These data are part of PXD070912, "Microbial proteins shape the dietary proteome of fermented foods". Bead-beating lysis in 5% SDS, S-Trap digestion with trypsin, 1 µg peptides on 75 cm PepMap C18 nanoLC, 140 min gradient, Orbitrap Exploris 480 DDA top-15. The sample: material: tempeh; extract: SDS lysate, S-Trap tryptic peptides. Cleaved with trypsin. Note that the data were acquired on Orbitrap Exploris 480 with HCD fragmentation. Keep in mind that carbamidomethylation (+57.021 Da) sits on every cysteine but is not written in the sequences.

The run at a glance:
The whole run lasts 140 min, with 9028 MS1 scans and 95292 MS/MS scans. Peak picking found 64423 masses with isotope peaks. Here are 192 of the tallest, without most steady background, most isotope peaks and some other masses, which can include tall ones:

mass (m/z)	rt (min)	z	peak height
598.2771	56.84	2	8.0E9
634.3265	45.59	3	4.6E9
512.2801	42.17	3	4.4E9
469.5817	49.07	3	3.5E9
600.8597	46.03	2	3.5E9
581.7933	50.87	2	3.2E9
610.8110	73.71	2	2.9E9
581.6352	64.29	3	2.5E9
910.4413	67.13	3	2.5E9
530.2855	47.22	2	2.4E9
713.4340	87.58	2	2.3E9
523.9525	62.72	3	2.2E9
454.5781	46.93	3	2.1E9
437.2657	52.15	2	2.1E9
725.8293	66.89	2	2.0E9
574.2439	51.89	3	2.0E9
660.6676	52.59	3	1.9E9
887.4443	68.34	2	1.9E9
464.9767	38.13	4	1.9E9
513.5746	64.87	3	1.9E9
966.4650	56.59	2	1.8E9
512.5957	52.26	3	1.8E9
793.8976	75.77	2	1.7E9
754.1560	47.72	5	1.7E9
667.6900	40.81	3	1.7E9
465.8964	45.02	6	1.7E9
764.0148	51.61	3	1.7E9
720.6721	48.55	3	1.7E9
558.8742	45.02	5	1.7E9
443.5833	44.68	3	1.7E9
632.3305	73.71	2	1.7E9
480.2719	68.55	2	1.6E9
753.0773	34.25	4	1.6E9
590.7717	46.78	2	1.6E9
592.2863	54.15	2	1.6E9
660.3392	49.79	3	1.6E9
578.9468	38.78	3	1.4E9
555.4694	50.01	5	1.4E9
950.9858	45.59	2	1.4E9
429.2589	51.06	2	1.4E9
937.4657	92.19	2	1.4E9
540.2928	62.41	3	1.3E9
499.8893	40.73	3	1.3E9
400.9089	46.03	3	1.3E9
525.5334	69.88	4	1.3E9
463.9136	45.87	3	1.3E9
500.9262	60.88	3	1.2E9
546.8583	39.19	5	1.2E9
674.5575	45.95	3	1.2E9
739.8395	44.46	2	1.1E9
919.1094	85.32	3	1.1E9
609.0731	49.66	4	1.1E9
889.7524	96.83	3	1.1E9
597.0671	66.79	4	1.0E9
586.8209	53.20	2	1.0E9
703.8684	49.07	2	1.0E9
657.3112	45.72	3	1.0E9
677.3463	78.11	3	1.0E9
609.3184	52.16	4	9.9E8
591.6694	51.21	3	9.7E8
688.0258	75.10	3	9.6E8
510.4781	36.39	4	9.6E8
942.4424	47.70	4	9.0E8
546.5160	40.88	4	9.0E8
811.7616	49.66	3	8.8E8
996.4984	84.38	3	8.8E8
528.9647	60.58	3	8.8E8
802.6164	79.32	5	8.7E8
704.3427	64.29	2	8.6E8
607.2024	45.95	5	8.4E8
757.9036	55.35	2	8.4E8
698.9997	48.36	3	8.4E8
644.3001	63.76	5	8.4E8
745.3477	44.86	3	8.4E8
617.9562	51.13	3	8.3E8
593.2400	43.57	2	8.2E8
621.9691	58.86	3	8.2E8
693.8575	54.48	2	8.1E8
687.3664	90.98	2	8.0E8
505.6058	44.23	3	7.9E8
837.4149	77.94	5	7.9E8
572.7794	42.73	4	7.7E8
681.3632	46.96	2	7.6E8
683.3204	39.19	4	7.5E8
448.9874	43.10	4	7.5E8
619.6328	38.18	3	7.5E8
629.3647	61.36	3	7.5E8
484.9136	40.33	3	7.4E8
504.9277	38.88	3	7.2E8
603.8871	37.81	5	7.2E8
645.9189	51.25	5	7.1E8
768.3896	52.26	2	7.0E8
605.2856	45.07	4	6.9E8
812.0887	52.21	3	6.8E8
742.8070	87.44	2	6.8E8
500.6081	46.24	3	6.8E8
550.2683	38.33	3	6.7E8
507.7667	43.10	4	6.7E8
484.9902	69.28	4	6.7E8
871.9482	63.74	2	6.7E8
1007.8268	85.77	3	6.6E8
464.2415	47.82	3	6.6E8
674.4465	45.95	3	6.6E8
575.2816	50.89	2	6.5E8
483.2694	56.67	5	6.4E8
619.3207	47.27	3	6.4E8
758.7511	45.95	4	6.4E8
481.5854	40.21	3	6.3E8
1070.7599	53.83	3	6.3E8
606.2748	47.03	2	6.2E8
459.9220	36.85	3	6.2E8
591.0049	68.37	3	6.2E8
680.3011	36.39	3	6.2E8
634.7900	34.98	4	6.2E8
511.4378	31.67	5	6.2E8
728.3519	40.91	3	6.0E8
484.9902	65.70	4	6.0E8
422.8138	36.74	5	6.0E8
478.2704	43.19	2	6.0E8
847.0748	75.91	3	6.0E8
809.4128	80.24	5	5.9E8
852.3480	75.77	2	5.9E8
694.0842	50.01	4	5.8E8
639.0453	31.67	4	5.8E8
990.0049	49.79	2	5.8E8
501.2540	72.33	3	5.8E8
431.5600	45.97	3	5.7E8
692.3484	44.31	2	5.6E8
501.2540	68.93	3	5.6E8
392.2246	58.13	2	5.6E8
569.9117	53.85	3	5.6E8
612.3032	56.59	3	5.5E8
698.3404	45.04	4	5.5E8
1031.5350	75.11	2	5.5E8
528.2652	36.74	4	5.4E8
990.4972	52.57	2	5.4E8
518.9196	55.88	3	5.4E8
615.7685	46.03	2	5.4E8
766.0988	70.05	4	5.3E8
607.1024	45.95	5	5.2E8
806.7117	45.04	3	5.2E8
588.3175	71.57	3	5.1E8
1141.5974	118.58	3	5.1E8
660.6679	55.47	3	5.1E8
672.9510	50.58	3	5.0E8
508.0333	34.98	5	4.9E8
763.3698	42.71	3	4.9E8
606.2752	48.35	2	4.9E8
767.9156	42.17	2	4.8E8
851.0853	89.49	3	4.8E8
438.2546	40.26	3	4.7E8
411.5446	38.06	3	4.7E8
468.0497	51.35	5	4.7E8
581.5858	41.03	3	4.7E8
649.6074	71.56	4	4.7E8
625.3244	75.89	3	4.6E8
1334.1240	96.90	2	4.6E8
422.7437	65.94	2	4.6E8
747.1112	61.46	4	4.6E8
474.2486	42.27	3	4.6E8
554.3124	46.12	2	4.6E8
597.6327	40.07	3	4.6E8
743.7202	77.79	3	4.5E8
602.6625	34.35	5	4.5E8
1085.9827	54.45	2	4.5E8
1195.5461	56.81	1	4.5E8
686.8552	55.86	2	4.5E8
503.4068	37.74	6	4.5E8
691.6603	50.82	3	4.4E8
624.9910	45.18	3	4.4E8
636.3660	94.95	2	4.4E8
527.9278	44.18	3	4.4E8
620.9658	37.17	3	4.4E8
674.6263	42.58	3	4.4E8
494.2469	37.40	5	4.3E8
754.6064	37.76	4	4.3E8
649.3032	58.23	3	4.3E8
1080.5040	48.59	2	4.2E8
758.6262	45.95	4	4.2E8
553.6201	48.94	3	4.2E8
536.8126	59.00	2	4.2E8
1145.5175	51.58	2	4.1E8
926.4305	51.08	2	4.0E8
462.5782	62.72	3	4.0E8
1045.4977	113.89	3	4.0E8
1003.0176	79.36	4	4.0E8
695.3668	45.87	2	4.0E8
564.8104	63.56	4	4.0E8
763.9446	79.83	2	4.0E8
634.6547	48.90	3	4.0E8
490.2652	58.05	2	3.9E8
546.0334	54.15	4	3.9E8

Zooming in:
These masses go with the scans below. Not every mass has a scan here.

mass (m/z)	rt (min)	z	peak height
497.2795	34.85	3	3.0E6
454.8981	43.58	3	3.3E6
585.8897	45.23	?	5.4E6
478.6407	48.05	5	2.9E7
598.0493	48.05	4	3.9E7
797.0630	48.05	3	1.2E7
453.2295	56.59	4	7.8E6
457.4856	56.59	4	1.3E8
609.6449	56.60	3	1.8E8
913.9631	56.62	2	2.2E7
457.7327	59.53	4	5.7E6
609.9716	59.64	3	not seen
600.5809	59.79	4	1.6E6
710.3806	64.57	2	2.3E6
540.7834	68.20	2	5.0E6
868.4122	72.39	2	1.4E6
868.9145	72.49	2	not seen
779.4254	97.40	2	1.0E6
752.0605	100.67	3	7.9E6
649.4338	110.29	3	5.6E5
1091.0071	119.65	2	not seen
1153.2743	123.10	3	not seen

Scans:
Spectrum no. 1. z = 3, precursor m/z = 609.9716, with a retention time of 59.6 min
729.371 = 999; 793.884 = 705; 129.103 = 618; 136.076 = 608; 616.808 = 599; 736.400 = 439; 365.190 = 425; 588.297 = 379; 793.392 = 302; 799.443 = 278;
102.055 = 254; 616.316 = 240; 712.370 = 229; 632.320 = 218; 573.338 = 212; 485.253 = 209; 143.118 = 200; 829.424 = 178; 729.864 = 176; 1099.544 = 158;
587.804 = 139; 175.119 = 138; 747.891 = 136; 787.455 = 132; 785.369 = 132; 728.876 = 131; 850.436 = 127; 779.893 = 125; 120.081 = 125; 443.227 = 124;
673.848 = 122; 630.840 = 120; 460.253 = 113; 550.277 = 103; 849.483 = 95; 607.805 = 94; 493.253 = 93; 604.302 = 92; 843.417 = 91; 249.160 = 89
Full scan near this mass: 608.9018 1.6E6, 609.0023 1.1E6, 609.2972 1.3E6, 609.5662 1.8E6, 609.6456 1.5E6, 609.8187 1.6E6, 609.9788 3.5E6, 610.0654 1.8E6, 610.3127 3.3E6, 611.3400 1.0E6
Potential peptides:
  LKVREDEN[Deamidated]NPFYFR: 0.75
  none of these: 0.25
Fragment annotation: {"E immonium": 102.055, "F immonium": 120.081, "Y immonium": 136.076, "y1": 175.119, "y5 2+": 365.190, "y3": 485.253, "b8 2+": 493.253, "b9 2+": 550.277, "p-NH3 3+": 604.302, "y4": 632.320, "y5": 729.371, "y6": 843.417, "b9": 1099.544}

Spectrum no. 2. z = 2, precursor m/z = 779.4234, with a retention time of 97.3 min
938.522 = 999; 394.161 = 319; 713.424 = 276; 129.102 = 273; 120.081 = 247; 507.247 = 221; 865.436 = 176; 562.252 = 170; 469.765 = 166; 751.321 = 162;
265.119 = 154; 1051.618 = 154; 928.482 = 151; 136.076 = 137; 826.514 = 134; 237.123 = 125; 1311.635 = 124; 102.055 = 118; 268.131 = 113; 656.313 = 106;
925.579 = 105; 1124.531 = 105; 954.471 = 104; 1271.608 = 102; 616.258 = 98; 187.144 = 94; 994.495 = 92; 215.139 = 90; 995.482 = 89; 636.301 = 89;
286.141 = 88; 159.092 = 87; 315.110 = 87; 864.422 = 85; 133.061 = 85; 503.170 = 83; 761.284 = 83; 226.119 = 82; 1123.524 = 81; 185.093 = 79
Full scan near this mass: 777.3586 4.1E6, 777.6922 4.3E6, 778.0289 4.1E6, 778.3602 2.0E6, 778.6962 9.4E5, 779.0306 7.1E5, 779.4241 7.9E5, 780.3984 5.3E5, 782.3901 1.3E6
Potential peptides:
  TYEIIPPVNWGIR: 0.90
Fragment annotation: {"E immonium": 102.055, "Y immonium": 136.076, "W immonium": 159.092, "a2": 237.123, "b2": 265.119, "b3": 394.161, "y8 2+": 469.765, "b4": 507.247, "y8": 938.522}
Further peaks fit a co-eluting peptide: TLTAVHEAMLEDVVLPAEIVGK (3+, m/z 779.09): b2 215.139, y7 713.424, y9 925.579, b9 954.471, b12 1311.635

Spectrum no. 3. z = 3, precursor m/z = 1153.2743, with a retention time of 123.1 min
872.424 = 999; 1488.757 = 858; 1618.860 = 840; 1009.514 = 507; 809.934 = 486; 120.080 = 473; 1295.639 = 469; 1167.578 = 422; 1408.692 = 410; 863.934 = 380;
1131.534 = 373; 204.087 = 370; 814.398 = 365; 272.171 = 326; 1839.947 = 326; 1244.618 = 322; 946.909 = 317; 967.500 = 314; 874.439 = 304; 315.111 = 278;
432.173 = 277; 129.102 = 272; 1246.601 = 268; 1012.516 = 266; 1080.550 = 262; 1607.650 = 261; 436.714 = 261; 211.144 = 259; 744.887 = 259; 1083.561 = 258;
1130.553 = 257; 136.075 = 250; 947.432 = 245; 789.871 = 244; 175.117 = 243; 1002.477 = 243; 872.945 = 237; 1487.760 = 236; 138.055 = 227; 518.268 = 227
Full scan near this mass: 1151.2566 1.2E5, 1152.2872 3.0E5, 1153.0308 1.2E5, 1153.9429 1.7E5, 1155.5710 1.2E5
Potential peptides:
  SSDFLTYGLKSVSQNVLPLLQSAFDLNFTPR: 0.90
Fragment annotation: {"F immonium": 120.080, "Y immonium": 136.075, "y1": 175.117, "y2": 272.171, "y14 2+": 809.934, "b15 2+": 814.398, "b16 2+": 863.934, "y8": 1009.514, "y9": 1080.550, "y10": 1167.578, "y11": 1295.639, "y14": 1618.860, "b17": 1839.947}

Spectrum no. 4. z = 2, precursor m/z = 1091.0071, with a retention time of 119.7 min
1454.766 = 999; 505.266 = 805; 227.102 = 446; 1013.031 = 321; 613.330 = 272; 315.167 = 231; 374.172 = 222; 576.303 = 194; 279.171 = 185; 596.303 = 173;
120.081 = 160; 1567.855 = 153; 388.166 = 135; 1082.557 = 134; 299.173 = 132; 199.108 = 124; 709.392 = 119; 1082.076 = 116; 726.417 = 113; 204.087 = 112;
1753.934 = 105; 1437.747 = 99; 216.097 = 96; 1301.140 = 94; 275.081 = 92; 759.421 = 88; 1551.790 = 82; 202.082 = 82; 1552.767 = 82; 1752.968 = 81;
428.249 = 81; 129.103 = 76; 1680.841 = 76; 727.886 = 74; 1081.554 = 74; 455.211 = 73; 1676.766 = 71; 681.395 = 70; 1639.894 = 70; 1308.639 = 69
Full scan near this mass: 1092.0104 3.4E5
Potential peptides:
  QQEEENEGGSILSGFAPEFL: 0.60
  none of these: 0.40
Fragment annotation: {"F immonium": 120.081, "internal GGS": 202.082, "y2": 279.171, "internal GGSI": 315.167, "internal PEF": 374.172, "y4": 505.266, "y5": 576.303, "b16": 1676.766}

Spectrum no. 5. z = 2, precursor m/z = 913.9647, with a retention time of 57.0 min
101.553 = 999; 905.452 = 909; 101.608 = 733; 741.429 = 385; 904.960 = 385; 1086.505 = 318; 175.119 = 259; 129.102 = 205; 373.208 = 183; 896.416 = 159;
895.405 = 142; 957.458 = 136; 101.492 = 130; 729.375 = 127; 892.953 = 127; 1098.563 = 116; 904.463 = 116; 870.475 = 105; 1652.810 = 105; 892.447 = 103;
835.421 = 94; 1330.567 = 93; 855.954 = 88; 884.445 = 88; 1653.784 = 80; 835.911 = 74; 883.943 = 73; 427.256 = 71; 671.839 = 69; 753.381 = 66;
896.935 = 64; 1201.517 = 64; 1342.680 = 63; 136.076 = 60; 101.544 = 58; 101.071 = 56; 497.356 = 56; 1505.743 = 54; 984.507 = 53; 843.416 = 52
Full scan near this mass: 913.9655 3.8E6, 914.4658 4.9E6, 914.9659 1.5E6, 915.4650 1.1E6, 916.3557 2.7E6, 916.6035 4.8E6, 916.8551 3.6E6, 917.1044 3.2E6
Potential peptides:
  LKVREDENNPFYFR: 0.99
Fragment annotation: {"Y immonium": 136.076, "y1": 175.119, "b4": 497.356, "b11 2+": 671.839, "y5": 729.375, "b6": 741.429, "b12 2+": 753.381, "y6": 843.416, "b7": 870.475, "p-H2O 2+": 904.960, "p-NH3 2+": 905.452, "y7": 957.458, "b8": 984.507, "y8": 1086.505, "b9": 1098.563, "y9": 1201.517, "y10": 1330.567, "b11": 1342.680, "b12": 1505.743, "b13": 1652.810}

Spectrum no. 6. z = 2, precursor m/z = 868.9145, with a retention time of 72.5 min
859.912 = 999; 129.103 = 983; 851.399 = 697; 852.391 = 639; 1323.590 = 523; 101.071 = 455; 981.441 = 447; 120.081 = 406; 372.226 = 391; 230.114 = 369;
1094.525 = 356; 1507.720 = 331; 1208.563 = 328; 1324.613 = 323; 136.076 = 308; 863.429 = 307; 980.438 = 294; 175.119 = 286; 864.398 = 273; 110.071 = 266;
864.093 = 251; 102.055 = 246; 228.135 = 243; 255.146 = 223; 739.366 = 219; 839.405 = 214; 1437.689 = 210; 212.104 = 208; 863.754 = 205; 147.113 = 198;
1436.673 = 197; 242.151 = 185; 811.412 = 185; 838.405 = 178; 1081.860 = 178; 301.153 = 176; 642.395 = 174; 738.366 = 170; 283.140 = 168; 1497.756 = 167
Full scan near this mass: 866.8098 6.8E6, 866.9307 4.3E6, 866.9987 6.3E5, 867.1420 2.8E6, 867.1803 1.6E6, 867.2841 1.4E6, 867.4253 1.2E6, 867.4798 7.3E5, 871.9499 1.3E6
Potential peptides:
  QTALDN[Deamidated]LENFQDEAK: 0.85
  none of these: 0.15
Fragment annotation: {"a1": 101.071, "E immonium": 102.055, "F immonium": 120.081, "y1-H2O": 129.103, "y1": 147.113, "b2-H2O": 212.104, "b2": 230.114, "b3-H2O": 283.140, "b3": 301.153, "b7-H2O": 739.366, "y7": 851.399, "p-H2O 2+": 859.912, "y8": 980.438, "y10": 1208.563, "y11": 1323.590, "y12": 1436.673, "y13": 1507.720}

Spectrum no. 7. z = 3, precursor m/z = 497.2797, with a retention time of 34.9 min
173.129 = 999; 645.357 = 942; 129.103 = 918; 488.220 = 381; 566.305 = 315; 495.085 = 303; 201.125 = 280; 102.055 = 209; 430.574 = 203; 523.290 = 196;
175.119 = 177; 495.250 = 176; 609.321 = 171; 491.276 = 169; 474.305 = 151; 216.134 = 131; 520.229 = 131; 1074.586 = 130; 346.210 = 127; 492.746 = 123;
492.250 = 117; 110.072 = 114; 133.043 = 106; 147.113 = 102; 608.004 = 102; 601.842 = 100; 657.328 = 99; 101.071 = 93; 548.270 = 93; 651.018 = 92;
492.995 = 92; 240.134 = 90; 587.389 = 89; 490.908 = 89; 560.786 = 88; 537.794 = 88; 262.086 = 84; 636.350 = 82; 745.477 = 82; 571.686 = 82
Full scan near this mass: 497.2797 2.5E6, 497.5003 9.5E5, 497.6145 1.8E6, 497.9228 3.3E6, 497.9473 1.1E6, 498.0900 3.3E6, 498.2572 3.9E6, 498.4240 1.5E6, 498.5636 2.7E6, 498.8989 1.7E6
Potential peptides:
  TVSKEEASAIKAAGK: 0.99
Fragment annotation: {"E immonium": 102.055, "y1-H2O": 129.103, "y1": 147.113, "a2": 173.129, "b2": 201.125, "internal SK": 216.134, "y4": 346.210, "y13 3+": 430.574, "y5": 474.305, "p-H2O 3+": 491.276, "y11 2+": 537.794, "y6": 587.389, "y12 2+": 601.842, "y13-H2O 2+": 636.350, "y13 2+": 645.357, "y11": 1074.586}

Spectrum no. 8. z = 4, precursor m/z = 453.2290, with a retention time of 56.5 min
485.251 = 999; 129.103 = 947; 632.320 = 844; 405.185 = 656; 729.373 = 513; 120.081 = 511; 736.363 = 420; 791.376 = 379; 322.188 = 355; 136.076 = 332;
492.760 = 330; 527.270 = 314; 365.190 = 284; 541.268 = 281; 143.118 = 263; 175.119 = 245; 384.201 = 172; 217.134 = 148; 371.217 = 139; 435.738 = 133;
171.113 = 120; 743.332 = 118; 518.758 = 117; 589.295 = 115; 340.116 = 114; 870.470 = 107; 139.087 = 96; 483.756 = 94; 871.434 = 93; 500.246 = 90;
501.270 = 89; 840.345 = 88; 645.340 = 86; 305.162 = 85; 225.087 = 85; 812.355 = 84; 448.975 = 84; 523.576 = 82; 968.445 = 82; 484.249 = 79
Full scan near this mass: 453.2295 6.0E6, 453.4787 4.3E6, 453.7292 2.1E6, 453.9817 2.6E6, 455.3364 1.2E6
Against scan 5, the neutral mass is about 17.03 Da lighter. The peaks in common include that scan's b7, y1 and y5.
Potential peptides:
  LKVREDENN[Ammonia-loss]PFYFR: 0.55
  LKVREDEN[Ammonia-loss]NPFYFR: 0.15
  none of these: 0.30
Fragment annotation for the first candidate: {"F immonium": 120.081, "Y immonium": 136.076, "y1": 175.119, "y2-NH3": 305.162, "y2": 322.188, "y5 2+": 365.190, "b6 2+": 371.217, "y6-NH3 2+": 405.185, "b7 2+": 435.738, "p-NH3 4+": 448.975, "b8-H2O 2+": 483.756, "b8-NH3 2+": 484.249, "y3": 485.251, "b8 2+": 492.760, "internal VRED": 500.246, "y12 3+": 523.576, "b9 2+": 541.268, "y4": 632.320, "y5": 729.373, "b7": 870.470}

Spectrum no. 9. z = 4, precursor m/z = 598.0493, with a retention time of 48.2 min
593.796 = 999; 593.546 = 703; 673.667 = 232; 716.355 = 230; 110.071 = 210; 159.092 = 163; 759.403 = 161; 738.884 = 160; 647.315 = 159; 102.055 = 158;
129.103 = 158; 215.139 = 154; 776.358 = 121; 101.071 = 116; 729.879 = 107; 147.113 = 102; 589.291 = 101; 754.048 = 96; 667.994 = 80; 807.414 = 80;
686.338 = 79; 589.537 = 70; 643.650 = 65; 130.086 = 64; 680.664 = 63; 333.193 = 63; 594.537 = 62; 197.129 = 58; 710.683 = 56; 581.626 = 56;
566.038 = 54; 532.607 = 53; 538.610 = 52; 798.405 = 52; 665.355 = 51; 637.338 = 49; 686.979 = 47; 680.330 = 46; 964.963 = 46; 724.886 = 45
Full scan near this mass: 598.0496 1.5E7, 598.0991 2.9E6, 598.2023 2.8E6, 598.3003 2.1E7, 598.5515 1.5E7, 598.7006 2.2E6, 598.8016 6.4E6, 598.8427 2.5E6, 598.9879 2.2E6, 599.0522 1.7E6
Potential peptides:
  ELQPRPFPRPEEHEGEQWK: 0.99
Fragment annotation: {"Q immonium": 101.071, "a1": 102.055, "H immonium": 110.071, "y1-H2O": 129.103, "y1-NH3": 130.086, "y1": 147.113, "W immonium": 159.092, "a2": 215.139, "y2": 333.193, "b13 3+": 538.610, "b14 3+": 581.626, "p-H2O 4+": 593.546, "p-NH3 4+": 593.796, "b16 3+": 643.650, "y5": 647.315, "b11-H2O 2+": 665.355, "y16 3+": 673.667, "b17 3+": 686.338, "y17 3+": 716.355, "b12-H2O 2+": 729.879, "b12 2+": 738.884, "y18 3+": 754.048, "y6": 776.358, "b13-H2O 2+": 798.405, "b13 2+": 807.414, "b16 2+": 964.963}

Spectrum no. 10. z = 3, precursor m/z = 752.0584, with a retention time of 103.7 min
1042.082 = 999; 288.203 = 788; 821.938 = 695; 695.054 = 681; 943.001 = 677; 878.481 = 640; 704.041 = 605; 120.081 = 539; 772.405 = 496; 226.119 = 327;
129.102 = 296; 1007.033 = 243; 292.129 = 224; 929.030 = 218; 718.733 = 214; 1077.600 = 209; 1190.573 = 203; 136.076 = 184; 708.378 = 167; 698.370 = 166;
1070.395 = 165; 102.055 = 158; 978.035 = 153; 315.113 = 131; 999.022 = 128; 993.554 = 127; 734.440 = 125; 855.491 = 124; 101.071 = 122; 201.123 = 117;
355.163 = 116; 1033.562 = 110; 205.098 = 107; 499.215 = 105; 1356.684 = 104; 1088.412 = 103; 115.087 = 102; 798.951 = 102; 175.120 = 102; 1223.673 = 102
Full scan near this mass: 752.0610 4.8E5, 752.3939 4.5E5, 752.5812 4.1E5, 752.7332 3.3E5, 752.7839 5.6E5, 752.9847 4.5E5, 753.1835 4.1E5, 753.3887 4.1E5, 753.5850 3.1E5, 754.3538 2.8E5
Potential peptides:
  SGPQELVQQVLSGGWREDIR: 0.90
Fragment annotation: {"Q immonium": 101.071, "E immonium": 102.055, "y1": 175.120, "y2": 288.203, "internal PQE": 355.163, "b5": 499.215, "y18 3+": 704.041, "y12 2+": 708.378, "y13 2+": 772.405, "y14 2+": 821.938, "y15 2+": 878.481, "y16 2+": 943.001, "y17 2+": 1007.033}

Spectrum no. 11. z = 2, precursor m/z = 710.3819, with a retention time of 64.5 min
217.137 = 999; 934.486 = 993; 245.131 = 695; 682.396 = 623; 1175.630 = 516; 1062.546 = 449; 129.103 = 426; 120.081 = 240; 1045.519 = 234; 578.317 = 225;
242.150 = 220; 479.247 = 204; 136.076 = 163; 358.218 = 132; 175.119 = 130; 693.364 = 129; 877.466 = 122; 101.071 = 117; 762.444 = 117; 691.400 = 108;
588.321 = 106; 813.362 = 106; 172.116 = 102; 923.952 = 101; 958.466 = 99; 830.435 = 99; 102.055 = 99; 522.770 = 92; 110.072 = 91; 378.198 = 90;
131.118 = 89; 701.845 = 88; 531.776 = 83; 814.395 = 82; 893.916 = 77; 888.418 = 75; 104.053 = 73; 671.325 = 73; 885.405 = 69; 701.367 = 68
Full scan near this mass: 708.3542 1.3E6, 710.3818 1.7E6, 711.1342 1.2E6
Potential peptides:
  MILQGDAIVTSSGK: 0.99
Fragment annotation: {"Q immonium": 101.071, "M immonium": 104.053, "y1-H2O": 129.103, "a2": 217.137, "internal LQ": 242.150, "b2": 245.131, "b3": 358.218, "y4": 378.198, "y5": 479.247, "y11-H2O 2+": 522.770, "y11 2+": 531.776, "y6": 578.317, "y12 2+": 588.321, "y7": 691.400, "y8": 762.444, "y9": 877.466, "y10": 934.486, "y11-NH3": 1045.519, "y11": 1062.546, "y12": 1175.630}

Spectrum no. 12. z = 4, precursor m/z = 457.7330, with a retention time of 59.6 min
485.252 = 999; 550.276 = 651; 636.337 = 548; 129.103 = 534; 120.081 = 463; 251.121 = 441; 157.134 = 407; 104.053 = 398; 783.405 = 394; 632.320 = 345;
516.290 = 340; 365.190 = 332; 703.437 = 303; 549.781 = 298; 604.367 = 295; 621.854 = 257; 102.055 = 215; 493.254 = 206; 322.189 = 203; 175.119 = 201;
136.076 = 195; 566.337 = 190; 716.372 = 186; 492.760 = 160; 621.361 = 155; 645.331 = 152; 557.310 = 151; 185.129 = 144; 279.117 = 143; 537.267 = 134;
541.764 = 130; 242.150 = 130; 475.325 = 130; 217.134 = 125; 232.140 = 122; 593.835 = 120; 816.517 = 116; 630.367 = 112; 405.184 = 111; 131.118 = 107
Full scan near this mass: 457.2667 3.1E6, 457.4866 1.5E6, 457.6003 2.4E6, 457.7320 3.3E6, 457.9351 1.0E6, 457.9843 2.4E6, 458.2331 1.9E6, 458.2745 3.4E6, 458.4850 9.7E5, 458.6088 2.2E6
Potential peptides:
  LKVREDENN[Deamidated]PFYFR: 0.40
  LKVREDEN[Deamidated]NPFYFR: 0.40
  none of these: 0.20
Fragment annotation for the first candidate: {"E immonium": 102.055, "F immonium": 120.081, "Y immonium": 136.076, "y1": 175.119, "y2": 322.189, "y5 2+": 365.190, "y3": 485.252, "b8 2+": 492.760, "b9-NH3 2+": 541.764, "b9 2+": 550.276, "y4": 632.320}

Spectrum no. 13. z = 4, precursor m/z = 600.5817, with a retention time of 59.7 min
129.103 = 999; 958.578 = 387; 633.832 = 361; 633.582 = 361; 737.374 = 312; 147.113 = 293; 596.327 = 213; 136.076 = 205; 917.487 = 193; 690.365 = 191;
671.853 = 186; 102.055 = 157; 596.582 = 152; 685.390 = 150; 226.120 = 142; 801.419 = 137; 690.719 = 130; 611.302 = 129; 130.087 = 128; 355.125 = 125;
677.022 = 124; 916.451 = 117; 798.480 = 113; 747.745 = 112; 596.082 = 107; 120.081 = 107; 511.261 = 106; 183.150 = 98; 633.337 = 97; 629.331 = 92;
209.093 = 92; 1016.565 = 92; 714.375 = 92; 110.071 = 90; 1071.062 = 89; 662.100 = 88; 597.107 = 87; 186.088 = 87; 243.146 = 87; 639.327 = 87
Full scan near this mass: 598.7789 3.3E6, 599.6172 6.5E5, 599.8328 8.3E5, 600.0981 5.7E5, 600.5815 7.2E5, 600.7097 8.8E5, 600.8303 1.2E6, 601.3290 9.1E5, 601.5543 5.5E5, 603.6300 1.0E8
Potential peptides:
  GTGEKLVIKMEESRPGAVADALK: 0.90
Fragment annotation: {"E immonium": 102.055, "y1-H2O": 129.103, "y1-NH3": 130.087, "y1": 147.113, "internal PGA": 226.120, "p-H2O 4+": 596.082, "p-NH3 4+": 596.327, "p-NH3 4+ iso1": 596.582, "y13 2+": 671.853, "b7": 685.390, "b20 3+": 690.365, "y14 2+": 737.374, "y21 3+": 747.745, "b8": 798.480, "y15 2+": 801.419}

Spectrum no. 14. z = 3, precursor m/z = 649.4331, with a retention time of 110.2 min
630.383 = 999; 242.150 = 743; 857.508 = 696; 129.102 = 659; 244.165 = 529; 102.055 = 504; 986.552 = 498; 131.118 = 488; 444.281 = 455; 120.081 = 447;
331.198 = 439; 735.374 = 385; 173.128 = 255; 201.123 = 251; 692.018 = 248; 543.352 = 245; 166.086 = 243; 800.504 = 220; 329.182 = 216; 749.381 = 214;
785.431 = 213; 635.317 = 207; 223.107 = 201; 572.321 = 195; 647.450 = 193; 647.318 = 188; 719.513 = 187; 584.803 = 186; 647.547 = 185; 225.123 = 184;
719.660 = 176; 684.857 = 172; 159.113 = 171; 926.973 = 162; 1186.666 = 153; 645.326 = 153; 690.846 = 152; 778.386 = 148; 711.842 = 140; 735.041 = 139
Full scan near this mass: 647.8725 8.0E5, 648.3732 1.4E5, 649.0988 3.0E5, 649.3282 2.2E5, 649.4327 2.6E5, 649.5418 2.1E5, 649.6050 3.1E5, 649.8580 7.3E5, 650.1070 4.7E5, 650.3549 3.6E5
Potential peptides: no reliable match
Part of the spectrum fits: LQSPDDERKQIVTVEGGLSVISPK (4+, m/z 649.60): b2 242.150, y2 244.165, b3 329.182, y3 331.198, y4 444.281, y5 543.352, y6 630.383, y9 857.508, y10 986.552, y12 1186.666

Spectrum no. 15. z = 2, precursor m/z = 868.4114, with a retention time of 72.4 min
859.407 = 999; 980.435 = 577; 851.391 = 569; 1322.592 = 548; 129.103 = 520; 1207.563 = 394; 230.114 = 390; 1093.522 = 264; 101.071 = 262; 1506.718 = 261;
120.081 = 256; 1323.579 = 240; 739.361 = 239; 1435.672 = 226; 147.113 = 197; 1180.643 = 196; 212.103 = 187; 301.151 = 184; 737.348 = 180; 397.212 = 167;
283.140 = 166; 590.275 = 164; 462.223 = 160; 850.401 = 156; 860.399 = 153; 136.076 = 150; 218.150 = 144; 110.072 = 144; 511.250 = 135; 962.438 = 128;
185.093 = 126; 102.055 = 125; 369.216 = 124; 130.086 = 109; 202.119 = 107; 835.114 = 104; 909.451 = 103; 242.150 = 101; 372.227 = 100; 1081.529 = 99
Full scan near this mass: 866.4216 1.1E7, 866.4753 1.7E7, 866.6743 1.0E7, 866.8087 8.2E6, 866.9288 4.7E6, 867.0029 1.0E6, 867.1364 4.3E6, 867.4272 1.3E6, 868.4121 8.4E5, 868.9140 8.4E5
Relative to scan 6, the neutral mass is about 1.01 Da lighter. The peaks in common include that scan's b2, b3, y1, y7 and y8. Moved by the same mass: scan 6's y10 to 1207.563, y11 to 1322.592, y12 to 1435.672, y13 to 1506.718.
Potential peptides:
  QTALDNLENFQDEAK: 0.99
Fragment annotation: {"a1": 101.071, "E immonium": 102.055, "F immonium": 120.081, "y1-H2O": 129.103, "y1-NH3": 130.086, "y1": 147.113, "a2": 202.119, "b2-H2O": 212.103, "y2": 218.150, "b2": 230.114, "b3-H2O": 283.140, "b3": 301.151, "b4-NH3": 397.212, "y4": 462.223, "b5-H2O": 511.250, "y5": 590.275, "y6": 737.348, "b7-NH3": 739.361, "y7": 851.391, "p-H2O 2+": 859.407, "y8": 980.435, "y9": 1093.522, "y10": 1207.563, "y11": 1322.592, "y12": 1435.672, "y13": 1506.718}

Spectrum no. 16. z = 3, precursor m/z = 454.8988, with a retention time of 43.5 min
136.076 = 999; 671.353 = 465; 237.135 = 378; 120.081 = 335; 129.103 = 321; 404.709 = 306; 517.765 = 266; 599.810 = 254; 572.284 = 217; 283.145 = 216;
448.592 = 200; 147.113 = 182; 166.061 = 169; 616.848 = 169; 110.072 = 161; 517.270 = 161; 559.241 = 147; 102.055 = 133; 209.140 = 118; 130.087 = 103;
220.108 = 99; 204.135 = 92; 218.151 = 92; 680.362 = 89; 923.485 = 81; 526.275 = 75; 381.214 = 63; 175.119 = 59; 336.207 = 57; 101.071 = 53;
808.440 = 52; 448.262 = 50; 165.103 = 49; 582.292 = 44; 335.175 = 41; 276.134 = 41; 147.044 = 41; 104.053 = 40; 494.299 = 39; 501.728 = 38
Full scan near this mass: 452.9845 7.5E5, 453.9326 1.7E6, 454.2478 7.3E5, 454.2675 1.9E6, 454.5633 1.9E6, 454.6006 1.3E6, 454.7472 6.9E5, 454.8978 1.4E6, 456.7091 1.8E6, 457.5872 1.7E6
Potential peptides:
  YFQDKGEIYAK selected as M+1: 0.99
Fragment annotation: {"Q immonium": 101.071, "E immonium": 102.055, "F immonium": 120.081, "y1-H2O": 129.103, "y1-NH3": 130.087, "Y immonium": 136.076, "y1": 147.113, "y2": 218.151, "internal FQ": 276.134, "a2": 283.145, "y3": 381.214, "y4": 494.299, "y9-H2O 2+": 517.270, "y9-NH3 2+": 517.765, "y9 2+": 526.275, "y10 2+": 599.810, "y6": 680.362, "y8": 923.485}

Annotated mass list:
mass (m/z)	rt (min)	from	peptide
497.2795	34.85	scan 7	TVSKEEASAIKAAGK
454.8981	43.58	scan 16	YFQDKGEIYAK selected as M+1
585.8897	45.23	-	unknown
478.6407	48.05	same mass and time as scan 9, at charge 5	ELQPRPFPRPEEHEGEQWK
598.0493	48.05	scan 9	ELQPRPFPRPEEHEGEQWK
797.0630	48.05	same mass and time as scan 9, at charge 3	ELQPRPFPRPEEHEGEQWK
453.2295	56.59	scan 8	LKVREDENN[Ammonia-loss]PFYFR (uncertain)
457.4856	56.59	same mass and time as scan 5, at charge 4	LKVREDENNPFYFR
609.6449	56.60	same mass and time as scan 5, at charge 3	LKVREDENNPFYFR
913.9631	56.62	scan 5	LKVREDENNPFYFR
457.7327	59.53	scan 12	LKVREDENN[Deamidated]PFYFR (only a guess)
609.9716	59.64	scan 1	LKVREDEN[Deamidated]NPFYFR (uncertain)
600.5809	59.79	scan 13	GTGEKLVIKMEESRPGAVADALK
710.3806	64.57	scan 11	MILQGDAIVTSSGK
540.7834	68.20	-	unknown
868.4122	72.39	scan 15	QTALDNLENFQDEAK
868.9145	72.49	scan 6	QTALDN[Deamidated]LENFQDEAK
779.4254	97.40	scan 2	TYEIIPPVNWGIR
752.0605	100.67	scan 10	SGPQELVQQVLSGGWREDIR
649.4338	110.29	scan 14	unknown
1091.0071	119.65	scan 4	QQEEENEGGSILSGFAPEFL (uncertain)
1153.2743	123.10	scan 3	SSDFLTYGLKSVSQNVLPLLQSAFDLNFTPR